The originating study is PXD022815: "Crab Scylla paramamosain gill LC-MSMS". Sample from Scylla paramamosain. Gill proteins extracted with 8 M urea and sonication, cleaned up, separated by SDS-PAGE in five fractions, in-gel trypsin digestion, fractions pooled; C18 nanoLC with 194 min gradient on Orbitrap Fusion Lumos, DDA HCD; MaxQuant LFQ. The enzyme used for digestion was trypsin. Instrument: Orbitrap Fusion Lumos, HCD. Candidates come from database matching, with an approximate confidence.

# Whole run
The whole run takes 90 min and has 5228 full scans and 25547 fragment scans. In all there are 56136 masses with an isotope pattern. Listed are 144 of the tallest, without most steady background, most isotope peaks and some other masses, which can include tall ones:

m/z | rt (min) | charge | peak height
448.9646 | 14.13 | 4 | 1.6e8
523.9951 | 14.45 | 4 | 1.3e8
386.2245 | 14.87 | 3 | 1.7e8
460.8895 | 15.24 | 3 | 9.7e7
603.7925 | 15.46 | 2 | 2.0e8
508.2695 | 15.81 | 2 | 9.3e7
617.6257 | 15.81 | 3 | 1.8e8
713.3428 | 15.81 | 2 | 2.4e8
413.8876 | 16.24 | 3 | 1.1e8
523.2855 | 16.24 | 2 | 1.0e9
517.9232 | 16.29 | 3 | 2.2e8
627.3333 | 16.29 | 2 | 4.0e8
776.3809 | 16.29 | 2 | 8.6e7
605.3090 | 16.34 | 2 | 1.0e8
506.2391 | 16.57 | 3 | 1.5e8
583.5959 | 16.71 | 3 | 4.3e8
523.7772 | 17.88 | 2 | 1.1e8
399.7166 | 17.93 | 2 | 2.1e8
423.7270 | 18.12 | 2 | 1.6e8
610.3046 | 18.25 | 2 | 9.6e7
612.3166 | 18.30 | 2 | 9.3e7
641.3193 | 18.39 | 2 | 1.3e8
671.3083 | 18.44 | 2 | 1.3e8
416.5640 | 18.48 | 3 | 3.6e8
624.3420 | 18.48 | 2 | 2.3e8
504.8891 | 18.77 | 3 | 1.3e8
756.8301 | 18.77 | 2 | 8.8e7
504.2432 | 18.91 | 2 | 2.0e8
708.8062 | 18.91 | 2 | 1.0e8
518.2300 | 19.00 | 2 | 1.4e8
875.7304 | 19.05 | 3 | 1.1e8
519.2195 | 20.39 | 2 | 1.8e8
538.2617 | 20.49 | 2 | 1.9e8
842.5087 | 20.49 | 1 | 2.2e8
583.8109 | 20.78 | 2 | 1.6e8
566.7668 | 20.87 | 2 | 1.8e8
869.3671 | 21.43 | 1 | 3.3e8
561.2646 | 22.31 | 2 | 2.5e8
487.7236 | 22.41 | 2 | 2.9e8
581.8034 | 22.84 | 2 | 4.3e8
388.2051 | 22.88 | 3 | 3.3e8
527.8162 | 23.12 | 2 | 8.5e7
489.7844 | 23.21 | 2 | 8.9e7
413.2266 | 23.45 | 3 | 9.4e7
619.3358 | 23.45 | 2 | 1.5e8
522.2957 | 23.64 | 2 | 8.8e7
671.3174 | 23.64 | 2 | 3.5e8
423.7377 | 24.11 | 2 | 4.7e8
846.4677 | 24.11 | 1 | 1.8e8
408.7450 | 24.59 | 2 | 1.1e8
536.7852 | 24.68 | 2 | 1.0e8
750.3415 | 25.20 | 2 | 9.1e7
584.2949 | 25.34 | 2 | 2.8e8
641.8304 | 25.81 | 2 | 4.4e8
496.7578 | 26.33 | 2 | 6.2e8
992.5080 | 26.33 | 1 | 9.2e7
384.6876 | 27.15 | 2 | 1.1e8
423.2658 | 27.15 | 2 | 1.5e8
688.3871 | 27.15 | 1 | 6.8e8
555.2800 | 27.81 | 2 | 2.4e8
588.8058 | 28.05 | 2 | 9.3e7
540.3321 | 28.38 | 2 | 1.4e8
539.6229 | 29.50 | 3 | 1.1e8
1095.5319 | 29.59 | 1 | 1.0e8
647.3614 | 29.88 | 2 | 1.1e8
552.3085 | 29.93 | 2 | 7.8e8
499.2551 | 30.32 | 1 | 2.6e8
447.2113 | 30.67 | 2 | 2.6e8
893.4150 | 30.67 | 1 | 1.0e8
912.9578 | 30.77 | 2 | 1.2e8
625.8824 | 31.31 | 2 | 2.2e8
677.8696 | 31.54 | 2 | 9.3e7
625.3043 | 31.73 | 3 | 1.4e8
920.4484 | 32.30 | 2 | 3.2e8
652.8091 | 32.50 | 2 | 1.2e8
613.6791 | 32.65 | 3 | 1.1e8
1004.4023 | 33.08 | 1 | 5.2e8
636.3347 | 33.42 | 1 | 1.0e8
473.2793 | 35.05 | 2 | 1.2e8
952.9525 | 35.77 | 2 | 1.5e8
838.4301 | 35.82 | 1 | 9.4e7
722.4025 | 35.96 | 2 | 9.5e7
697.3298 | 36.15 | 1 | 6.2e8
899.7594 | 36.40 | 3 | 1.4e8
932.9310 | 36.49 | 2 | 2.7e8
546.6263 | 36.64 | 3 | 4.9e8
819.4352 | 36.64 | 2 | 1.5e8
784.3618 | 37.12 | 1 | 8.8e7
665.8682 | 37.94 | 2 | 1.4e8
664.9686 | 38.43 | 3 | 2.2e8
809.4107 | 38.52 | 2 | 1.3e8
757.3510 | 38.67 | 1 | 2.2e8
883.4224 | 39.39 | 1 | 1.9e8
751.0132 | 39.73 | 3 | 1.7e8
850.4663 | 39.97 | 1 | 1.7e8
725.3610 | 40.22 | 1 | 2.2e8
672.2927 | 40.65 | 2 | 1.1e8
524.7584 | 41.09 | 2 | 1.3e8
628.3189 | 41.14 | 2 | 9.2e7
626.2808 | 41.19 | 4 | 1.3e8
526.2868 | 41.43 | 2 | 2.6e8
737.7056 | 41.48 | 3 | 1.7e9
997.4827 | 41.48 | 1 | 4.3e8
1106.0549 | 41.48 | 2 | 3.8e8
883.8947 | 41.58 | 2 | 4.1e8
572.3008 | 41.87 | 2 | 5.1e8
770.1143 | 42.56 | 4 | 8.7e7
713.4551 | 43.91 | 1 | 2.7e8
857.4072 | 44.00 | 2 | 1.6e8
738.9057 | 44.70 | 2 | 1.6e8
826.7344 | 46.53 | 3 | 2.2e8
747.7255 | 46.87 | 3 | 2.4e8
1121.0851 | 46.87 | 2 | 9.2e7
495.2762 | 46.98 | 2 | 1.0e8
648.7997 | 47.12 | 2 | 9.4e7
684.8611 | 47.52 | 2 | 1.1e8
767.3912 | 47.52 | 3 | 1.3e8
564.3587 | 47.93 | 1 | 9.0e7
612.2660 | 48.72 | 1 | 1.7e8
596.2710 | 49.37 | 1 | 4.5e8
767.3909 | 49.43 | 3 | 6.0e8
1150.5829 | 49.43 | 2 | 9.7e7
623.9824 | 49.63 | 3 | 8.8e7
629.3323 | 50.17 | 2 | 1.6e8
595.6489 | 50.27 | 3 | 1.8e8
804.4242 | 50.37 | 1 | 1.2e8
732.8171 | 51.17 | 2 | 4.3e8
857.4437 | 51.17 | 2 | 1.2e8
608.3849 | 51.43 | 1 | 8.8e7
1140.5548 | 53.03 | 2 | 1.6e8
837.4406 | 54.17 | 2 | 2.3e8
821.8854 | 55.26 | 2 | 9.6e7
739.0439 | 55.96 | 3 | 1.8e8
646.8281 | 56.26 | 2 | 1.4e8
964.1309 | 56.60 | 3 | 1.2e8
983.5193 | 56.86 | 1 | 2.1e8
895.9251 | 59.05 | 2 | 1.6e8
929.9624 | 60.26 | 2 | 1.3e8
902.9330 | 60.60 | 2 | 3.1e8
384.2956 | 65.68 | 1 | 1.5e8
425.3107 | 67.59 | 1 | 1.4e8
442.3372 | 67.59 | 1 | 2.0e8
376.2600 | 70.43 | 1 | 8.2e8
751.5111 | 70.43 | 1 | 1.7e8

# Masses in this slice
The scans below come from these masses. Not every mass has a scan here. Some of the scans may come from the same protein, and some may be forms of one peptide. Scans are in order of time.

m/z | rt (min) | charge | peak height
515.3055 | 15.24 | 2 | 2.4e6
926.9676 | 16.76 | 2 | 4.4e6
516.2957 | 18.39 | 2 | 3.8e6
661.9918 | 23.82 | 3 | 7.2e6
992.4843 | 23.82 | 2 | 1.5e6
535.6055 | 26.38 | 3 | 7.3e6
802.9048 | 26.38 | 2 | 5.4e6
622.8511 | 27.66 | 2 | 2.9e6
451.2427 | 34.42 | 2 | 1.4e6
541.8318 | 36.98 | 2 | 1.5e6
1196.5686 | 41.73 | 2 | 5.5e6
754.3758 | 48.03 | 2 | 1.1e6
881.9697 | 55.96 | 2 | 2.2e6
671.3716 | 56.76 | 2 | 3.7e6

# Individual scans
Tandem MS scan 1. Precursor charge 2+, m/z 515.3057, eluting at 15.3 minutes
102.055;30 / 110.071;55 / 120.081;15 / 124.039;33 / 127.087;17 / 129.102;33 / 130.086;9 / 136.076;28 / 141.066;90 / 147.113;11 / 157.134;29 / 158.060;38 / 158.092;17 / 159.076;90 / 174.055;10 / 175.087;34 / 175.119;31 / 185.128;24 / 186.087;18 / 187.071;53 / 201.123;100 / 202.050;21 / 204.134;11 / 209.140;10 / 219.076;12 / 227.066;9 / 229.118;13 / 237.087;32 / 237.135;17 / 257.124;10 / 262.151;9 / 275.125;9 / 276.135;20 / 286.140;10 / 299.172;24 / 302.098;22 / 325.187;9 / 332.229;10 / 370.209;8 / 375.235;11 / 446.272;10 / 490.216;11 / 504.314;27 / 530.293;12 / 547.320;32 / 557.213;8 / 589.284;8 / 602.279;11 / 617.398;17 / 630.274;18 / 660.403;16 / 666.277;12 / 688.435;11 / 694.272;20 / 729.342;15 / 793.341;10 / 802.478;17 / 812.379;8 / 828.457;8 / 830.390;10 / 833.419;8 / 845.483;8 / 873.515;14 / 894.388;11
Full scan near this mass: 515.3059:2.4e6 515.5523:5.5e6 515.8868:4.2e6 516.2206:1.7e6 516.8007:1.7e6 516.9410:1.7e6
Fragment annotation: y1 +K = 147.113; y2 +G = 204.134; y3 +K[+43.0058] = 375.235; y4 +A = 446.272; y5 +T = 547.320; y6 +I = 660.403; y8 +NA = 845.483; b2 +IA = 185.128; b3 +N = 299.172; b4 +A = 370.209; y1-H2O = 129.102; y1-NH3 = 130.086; y5-NH3 = 530.293; y8-NH3 = 828.457; a2 = 157.134
Top hit: IANAITAK[+43.0058]GK 0.90

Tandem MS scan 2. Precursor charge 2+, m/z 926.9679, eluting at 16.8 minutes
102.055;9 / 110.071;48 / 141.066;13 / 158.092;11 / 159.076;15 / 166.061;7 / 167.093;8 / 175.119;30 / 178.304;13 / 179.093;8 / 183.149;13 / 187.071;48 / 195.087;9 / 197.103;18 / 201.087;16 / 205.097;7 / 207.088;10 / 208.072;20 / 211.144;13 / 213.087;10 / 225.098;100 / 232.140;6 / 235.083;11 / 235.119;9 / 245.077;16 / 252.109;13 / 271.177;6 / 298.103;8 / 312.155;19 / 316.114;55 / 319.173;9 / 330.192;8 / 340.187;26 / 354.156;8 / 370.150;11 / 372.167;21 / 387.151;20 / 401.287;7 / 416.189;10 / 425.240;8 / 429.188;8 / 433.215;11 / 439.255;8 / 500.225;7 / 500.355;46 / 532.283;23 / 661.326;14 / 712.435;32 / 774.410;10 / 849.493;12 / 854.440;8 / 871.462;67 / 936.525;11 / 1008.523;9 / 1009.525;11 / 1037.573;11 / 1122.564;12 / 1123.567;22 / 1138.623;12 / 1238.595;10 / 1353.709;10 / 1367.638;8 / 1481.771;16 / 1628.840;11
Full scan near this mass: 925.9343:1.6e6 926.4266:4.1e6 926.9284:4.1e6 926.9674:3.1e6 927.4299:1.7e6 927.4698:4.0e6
Fragment annotation: -
Top hit: unidentified

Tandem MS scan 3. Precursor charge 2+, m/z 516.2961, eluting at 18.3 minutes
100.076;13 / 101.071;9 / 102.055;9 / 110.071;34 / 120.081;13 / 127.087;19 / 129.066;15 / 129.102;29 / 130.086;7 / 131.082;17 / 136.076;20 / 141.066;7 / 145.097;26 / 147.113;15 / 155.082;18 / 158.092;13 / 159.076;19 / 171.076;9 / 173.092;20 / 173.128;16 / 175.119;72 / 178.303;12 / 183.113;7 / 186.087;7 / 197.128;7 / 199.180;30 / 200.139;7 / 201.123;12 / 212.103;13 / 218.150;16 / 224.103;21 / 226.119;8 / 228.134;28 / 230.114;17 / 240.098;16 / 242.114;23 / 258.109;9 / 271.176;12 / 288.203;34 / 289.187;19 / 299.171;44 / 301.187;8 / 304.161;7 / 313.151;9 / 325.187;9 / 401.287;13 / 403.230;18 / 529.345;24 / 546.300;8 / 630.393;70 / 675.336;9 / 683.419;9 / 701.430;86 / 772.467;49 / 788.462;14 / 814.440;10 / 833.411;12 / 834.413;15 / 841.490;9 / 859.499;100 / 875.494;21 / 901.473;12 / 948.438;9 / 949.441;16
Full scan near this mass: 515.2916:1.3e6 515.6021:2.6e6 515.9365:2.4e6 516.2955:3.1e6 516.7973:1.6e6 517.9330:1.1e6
Fragment annotation: y1 +R = 175.119; y2 +L = 288.203; y3 +I = 401.287; y4 +Q = 529.345; y5 +T = 630.393; y6 +A = 701.430; y7 +A = 772.467; y8 +S = 859.499; b2 +AT = 173.092; y1-NH3 = 158.092; y2-NH3 = 271.176; y6-H2O = 683.419; y8-H2O = 841.490; b2-H2O = 155.082; b3-H2O = 242.114; b4-H2O = 313.151; a2 = 145.097; internal-SA-CO = 131.082; internal-SA-H2O = 141.066; internal-SA = 159.076; internal-TQ-H2O = 212.103; internal-TQ = 230.114; Imm-Q = 101.071
Top hit: ATSAATQILR 0.99

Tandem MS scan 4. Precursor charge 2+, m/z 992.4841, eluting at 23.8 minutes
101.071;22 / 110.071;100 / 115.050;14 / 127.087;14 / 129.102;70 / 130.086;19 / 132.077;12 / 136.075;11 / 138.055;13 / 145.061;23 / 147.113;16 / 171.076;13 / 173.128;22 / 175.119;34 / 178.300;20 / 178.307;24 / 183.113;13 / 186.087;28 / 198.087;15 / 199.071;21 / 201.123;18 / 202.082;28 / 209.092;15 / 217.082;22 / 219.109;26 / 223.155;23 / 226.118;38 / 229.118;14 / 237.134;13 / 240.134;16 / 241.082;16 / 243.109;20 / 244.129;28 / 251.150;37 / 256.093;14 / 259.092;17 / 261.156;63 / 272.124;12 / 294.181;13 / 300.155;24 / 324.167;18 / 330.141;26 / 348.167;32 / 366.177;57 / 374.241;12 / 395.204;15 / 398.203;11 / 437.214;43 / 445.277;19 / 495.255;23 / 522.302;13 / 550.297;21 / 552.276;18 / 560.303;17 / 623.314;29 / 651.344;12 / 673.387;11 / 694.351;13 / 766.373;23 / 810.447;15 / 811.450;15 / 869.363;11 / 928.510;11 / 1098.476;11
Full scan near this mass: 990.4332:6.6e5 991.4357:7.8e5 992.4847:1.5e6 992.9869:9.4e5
Fragment annotation: y1 +K = 147.113; y2 +N = 261.156; y3 +I = 374.241; y4 +A = 445.277; y5 +D = 560.303; y6 +L = 673.387; y7 +H = 810.447; b2 +LS = 201.123; y1-H2O = 129.102; y1-NH3 = 130.086; y2-NH3 = 244.129; b2-H2O = 183.113; b3-H2O = 240.134; a2 = 173.128; internal-SGG = 202.082; internal-GGQ = 243.109; internal-LDA = 300.155; internal-SVH = 324.167; internal-SGGQ = 330.141; internal-HLD = 366.177; internal-ASVH = 395.204; internal-HLDA = 437.214; Imm-Q = 101.071; Imm-H = 110.071; y7 iso1 = 811.450
Top hit: LSGGQSEEEASVHLDAINK 0.90

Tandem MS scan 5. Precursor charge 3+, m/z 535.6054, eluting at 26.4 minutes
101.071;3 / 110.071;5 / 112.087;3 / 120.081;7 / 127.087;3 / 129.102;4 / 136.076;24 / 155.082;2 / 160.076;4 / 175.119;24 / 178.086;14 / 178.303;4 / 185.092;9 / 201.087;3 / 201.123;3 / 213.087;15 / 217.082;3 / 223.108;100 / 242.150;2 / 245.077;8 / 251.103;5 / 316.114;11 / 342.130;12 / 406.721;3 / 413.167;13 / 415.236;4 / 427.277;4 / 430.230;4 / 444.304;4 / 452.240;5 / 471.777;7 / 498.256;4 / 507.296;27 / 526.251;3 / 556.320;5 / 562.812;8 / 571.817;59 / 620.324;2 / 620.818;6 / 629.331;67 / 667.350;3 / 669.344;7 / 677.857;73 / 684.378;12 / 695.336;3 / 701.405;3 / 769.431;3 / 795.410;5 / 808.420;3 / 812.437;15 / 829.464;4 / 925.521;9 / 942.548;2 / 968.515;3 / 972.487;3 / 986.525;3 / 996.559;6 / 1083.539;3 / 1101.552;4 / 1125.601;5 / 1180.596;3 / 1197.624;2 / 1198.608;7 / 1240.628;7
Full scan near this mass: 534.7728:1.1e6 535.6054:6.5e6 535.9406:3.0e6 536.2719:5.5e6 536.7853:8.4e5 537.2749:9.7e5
Fragment annotation: y1 +R = 175.119; y3 +LR = 444.304; y5 +QE = 701.405; y6 +Q = 829.464; y6^2+ = 415.236; y7 +L = 942.548; y7^2+ = 471.777; y8^2+ +A = 507.296; y9^2+ +E = 571.817; y10^2+ +D = 629.331; y11^2+ +P = 677.857; y11^3+ = 452.240; b2 +SY = 251.103; y3-NH3 = 427.277; y4-NH3 = 556.320; y5-NH3 = 684.378; y6-NH3 = 812.437; y6-NH3^2+ = 406.721; y7-NH3 = 925.521; y8-NH3 = 996.559; y9-NH3 = 1125.601; y9-H2O^2+ = 562.812; y10-NH3 = 1240.628; y10-H2O^2+ = 620.324; y10-NH3^2+ = 620.818; y11-NH3^2+ = 669.344; a2 = 223.108; internal-PD-CO = 185.092; internal-EA = 201.087; internal-PD = 213.087; internal-DE-CO = 217.082; internal-LQ = 242.150; internal-DE = 245.077; internal-DEA = 316.114; internal-PDE = 342.130; internal-PDEA = 413.167; internal-PDEAL = 526.251; Imm-Q = 101.071; Imm-R-NH3 = 112.087; Imm-Y = 136.076
Top hit: SYPDEALQQELRR 0.99

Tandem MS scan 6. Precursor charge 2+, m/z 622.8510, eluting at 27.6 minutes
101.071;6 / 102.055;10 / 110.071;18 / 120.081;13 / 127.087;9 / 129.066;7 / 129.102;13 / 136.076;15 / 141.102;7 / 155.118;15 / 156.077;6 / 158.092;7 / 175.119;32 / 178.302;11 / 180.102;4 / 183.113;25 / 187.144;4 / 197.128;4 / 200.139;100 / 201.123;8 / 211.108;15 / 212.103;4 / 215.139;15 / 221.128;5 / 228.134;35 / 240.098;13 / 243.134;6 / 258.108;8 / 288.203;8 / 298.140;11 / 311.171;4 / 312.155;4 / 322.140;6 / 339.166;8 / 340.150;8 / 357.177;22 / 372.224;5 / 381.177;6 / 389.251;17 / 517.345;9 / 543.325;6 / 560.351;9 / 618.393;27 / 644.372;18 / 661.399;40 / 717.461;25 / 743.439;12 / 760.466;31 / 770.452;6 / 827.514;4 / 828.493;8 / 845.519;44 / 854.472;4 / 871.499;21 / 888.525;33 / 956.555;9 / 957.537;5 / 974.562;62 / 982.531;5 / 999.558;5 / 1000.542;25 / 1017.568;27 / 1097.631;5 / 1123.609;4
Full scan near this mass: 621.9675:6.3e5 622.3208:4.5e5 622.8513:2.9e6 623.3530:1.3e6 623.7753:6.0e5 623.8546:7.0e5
Fragment annotation: y1 +R = 175.119; y2 +L = 288.203; y3 +T = 389.251; y4 +K[+43.0058] = 560.351; y5 +T = 661.399; y6 +V = 760.466; y7 +Q = 888.525; y8 +E = 1017.568; b2 +NL = 228.134; b3 +E = 357.177; y1-NH3 = 158.092; y3-NH3 = 372.224; y4-NH3 = 543.325; y5-NH3 = 644.372; y6-NH3 = 743.439; y7-NH3 = 871.499; y8-H2O = 999.558; y8-NH3 = 1000.542; b2-NH3 = 211.108; b3-H2O = 339.166; b3-NH3 = 340.150; a2 = 200.139; internal-VT-H2O = 183.113; internal-TL-CO = 187.144; internal-TL-H2O = 197.128; internal-VT = 201.123; internal-TL = 215.139; internal-EQ-H2O = 240.098; internal-LE = 243.134; internal-EQ = 258.108; Imm-Q = 101.071; Imm-E = 102.055
Top hit: NLEQVTK[+43.0058]TLR 0.90

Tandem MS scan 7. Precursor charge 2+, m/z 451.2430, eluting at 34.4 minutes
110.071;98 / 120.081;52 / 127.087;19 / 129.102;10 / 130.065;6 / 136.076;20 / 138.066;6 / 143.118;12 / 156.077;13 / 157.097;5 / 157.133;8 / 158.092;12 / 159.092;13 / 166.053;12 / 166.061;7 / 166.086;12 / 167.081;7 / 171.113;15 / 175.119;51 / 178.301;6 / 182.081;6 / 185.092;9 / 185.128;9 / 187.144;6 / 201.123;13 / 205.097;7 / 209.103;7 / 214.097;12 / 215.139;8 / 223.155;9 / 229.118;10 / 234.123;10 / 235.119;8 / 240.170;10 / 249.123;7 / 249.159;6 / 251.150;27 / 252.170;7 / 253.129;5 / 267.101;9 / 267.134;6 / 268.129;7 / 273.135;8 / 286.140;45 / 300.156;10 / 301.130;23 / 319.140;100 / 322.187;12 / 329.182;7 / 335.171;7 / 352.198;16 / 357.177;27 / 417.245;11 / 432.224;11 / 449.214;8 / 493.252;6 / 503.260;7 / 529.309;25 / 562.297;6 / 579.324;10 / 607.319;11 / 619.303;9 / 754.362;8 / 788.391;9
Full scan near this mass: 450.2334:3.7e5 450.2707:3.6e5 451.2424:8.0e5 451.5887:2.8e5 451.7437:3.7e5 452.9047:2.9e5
Fragment annotation: y1 +Y = 182.081; y2 +H = 319.140; y3 +L = 432.224; y4 +A = 503.260; y7 +GDL = 788.391; b2 +IG = 171.113; b3 +D = 286.140; y2-H2O = 301.130; b3-H2O = 268.129; a2 = 143.118; internal-DLA = 300.156; internal-ALH = 322.187; internal-GDLA = 357.177; Imm-H = 110.071; Imm-Y = 136.076
Top hit: IGDLALHY 0.99

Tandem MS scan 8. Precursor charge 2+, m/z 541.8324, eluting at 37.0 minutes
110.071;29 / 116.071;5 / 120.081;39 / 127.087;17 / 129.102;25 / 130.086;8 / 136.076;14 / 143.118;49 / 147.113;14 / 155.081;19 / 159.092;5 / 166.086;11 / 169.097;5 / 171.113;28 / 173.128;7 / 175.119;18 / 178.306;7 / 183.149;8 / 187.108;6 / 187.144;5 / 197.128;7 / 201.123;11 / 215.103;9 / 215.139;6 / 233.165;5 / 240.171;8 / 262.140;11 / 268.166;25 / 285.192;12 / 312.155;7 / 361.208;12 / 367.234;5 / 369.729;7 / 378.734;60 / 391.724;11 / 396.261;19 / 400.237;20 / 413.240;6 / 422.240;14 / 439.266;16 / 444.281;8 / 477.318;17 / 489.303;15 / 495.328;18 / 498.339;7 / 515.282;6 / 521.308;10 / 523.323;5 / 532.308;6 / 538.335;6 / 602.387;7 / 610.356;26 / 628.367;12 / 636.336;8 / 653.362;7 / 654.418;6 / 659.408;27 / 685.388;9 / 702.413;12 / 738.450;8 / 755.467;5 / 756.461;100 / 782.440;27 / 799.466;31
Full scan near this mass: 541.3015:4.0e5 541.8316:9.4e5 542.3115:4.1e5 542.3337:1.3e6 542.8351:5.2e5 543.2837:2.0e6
Fragment annotation: y1 +K = 147.113; y2 +D = 262.140; y3 +V = 361.208; y4 +K[+43.0058] = 532.308; y6 +GI = 702.413; y7 +P = 799.466; y7^2+ = 400.237; b2 +GI = 171.113; y1-H2O = 129.102; y1-NH3 = 130.086; y4-NH3 = 515.282; y5-NH3 = 628.367; y6-NH3 = 685.388; y7-NH3 = 782.440; y7-NH3^2+ = 391.724; a2 = 143.118; internal-IPG = 268.166; internal-PGIK[+43.0058] = 439.266; internal-PGIK[+43.0058]V = 538.335; internal-PGIK[+43.0058]VD = 653.362
Top hit: GIIPGIK[+43.0058]VDK 0.50 or [+43.0058]-GIIPGIKVDK 0.10

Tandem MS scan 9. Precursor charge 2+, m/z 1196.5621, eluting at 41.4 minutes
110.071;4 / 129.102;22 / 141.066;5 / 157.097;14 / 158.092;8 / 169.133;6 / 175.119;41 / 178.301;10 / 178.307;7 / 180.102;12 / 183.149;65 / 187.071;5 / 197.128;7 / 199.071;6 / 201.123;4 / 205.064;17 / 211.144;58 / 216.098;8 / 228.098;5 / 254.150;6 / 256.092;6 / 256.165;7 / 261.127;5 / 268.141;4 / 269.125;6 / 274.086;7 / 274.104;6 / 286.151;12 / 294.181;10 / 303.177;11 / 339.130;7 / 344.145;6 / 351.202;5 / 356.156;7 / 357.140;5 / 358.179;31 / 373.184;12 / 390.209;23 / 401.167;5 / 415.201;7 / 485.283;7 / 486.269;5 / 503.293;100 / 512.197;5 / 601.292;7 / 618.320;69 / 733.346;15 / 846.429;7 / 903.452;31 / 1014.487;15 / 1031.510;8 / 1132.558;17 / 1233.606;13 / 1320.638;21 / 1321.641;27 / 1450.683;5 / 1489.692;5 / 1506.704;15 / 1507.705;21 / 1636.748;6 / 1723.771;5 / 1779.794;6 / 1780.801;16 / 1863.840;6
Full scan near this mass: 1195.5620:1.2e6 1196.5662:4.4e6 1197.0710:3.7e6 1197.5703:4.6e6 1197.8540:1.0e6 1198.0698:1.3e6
Fragment annotation: y1 +R = 175.119; y2 +Q = 303.177; y3 +S = 390.209; y4 +L = 503.293; y5 +D = 618.320; y6 +D = 733.346; y7 +L = 846.429; y8 +G = 903.452; y9 +Q = 1031.510; y10 +T = 1132.558; y11 +T = 1233.606; y12 +S = 1320.638; y14 +GE = 1506.704; y17 +GSE = 1779.794; b2 +GV = 157.097; b3 +V = 256.165; b15 = 1489.692; y1-NH3 = 158.092; y2-NH3 = 286.151; y3-NH3 = 373.184; y4-H2O = 485.283; y4-NH3 = 486.269; y5-NH3 = 601.292; y9-NH3 = 1014.487; a2 = 129.102; internal-VP-CO = 169.133; internal-PL-CO = 183.149; internal-EG = 187.071; internal-VP = 197.128; internal-LS = 201.123; internal-M[+15.9949]G = 205.064; internal-PL = 211.144; internal-SQ = 216.098; internal-GSE-H2O = 256.092; internal-LM[+15.9949] = 261.127; internal-GSE = 274.104; internal-LDD = 344.145; internal-PLM[+15.9949] = 358.179; internal-GLDD = 401.167; internal-PLM[+15.9949]G = 415.201; y12 iso1 = 1321.641; y14 iso1 = 1507.705
Top hit: GVVPLM[+15.9949]GSEGESTTQGLDDLSQR 0.99

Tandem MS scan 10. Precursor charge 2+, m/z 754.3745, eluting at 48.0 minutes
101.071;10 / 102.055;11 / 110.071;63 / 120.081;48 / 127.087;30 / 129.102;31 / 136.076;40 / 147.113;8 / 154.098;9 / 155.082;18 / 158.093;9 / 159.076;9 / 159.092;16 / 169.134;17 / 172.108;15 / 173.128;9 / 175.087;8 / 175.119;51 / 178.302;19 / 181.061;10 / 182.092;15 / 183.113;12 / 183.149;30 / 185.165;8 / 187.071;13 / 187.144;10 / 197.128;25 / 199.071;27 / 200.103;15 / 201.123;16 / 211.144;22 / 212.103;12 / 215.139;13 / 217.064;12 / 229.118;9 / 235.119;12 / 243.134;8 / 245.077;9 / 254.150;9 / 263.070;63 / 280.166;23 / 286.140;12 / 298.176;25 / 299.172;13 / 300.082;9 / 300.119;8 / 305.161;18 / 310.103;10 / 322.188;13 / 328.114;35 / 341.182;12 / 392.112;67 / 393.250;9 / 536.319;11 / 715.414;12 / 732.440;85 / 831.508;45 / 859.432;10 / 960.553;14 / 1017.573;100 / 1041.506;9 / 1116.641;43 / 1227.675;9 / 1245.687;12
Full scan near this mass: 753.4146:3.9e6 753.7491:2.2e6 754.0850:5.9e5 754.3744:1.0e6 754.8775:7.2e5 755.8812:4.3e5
Fragment annotation: y1 +R = 175.119; y2 +F = 322.188; y4 +TI = 536.319; y6 +PV = 732.440; y7 +V = 831.508; y8 +E = 960.553; y9 +G = 1017.573; y10 +V = 1116.641; y11 +E = 1245.687; b2 +M[+15.9949]D = 263.070; b3 +E = 392.112; y1-NH3 = 158.093; y2-NH3 = 305.161; y6-NH3 = 715.414; y11-H2O = 1227.675; b2-CH4SO = 199.071; b3-CH4SO = 328.114; internal-GE-CO = 159.076; internal-VP-CO = 169.134; internal-VT-CO = 173.128; internal-VT-H2O = 183.113; internal-GE = 187.071; internal-TI-CO = 187.144; internal-VP = 197.128; internal-VT = 201.123; internal-TI = 215.139; internal-EV = 229.118; internal-DE = 245.077; internal-PVT-H2O = 280.166; internal-EVG = 286.140; internal-PVT = 298.176; Imm-E = 102.055; Imm-F = 120.081
Top hit: M[+15.9949]DEVGEVPVTIFR 0.99

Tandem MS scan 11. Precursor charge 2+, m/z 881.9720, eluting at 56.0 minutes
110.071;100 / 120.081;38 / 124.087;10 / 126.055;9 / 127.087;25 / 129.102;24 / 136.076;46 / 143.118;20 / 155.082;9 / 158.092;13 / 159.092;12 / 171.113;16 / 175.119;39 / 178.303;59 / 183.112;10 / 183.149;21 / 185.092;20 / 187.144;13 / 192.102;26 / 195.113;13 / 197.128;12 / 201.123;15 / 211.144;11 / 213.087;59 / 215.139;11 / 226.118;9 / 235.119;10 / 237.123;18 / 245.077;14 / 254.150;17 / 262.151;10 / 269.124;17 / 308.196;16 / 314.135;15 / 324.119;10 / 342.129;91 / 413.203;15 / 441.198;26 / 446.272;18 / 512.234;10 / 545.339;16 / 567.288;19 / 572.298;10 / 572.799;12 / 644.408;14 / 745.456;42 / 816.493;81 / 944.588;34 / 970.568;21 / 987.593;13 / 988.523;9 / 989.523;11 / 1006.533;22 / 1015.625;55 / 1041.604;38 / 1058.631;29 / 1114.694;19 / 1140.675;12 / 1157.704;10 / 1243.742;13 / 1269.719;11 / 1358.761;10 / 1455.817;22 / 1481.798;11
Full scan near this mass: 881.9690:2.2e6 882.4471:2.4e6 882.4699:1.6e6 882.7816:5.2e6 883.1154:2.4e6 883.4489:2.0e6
Fragment annotation: -
Top hit: no confident match

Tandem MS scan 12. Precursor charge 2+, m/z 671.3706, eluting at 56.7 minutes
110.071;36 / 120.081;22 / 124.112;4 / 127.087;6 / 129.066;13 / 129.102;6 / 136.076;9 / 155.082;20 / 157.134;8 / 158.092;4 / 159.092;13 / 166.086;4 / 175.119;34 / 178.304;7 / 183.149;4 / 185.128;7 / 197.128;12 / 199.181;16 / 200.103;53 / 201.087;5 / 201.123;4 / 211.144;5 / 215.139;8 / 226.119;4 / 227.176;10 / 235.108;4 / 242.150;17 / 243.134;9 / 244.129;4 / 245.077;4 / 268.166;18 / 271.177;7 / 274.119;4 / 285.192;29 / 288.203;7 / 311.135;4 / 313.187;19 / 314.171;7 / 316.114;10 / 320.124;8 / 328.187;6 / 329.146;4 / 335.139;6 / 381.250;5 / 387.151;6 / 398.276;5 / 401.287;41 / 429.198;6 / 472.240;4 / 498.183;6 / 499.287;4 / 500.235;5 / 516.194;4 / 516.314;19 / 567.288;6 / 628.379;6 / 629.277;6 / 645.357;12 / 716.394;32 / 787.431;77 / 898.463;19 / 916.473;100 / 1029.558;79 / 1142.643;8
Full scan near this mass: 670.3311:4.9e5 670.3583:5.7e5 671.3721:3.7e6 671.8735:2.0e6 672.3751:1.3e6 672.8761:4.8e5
Fragment annotation: y1 +R = 175.119; y2 +I = 288.203; y3 +L = 401.287; y4 +D = 516.314; y5 +E = 645.357; y6 +A = 716.394; y7 +A = 787.431; y8 +E = 916.473; y9 +L = 1029.558; y10 +L = 1142.643; b2 +AG = 129.066; b3 +A = 200.103; b4 +L = 313.187; y1-NH3 = 158.092; y2-NH3 = 271.177; y4-NH3 = 499.287; y8-H2O = 898.463; a4 = 285.192; internal-AL-CO = 157.134; internal-AL = 185.128; internal-LL-CO = 199.181; internal-EA = 201.087; internal-LE-CO = 215.139; internal-LL = 227.176; internal-GAL = 242.150; internal-LE = 243.134; internal-ED = 245.077; internal-LEA = 314.171; internal-AED = 316.114; internal-AAED = 387.151; internal-AEDL = 429.198
Top hit: AGALLEAAEDLIR 0.99

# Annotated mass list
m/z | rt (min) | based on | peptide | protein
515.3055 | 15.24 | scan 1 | IANAITAK[+43.0058]GK | Fructose-bisphosphate aldolase (A0AAW0UZ95)
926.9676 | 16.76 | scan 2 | no label | -
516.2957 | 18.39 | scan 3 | ATSAATQILR | T-complex protein 1 subunit theta (A0AAW0UIU6)
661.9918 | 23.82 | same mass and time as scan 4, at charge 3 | LSGGQSEEEASVHLDAINK | Fructose-bisphosphate aldolase (A0AAW0UZ95)
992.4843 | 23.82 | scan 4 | LSGGQSEEEASVHLDAINK | Fructose-bisphosphate aldolase (A0AAW0UZ95)
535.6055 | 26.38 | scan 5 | SYPDEALQQELRR | Fructose-bisphosphate aldolase (A0AAW0UZ95)
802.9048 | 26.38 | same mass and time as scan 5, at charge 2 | SYPDEALQQELRR | Fructose-bisphosphate aldolase (A0AAW0UZ95)
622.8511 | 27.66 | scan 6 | NLEQVTK[+43.0058]TLR | T-complex protein 1 subunit theta (A0AAW0UIU6)
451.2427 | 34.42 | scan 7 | IGDLALHY | T-complex protein 1 subunit theta (A0AAW0UIU6)
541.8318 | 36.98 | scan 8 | GIIPGIK[+43.0058]VDK (only a guess) | Fructose-bisphosphate aldolase (A0AAW0UZ95), if the peptide is right
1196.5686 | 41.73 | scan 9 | GVVPLM[+15.9949]GSEGESTTQGLDDLSQR | Fructose-bisphosphate aldolase (A0AAW0UZ95)
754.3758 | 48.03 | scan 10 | M[+15.9949]DEVGEVPVTIFR | T-complex protein 1 subunit theta (A0AAW0UIU6)
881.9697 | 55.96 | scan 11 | no label | -
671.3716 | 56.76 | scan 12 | AGALLEAAEDLIR | T-complex protein 1 subunit theta (A0AAW0UIU6)

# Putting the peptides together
- Scans 1, 4, 5 and 9: 4 peptides of Fructose-bisphosphate aldolase (O3P69_001660, A0AAW0UZ95). These scans cover residues 6-28, 112-134 and 271-289 of its 365 residues. Scan 8 may belong here too.
- Scans 3, 6, 7, 10 and 12: 5 peptides of T-complex protein 1 subunit theta (O3P69_003037, A0AAW0UIU6). These scans cover residues 108-120, 156-165, 297-304, 352-364 and 511-520 of its 546 residues.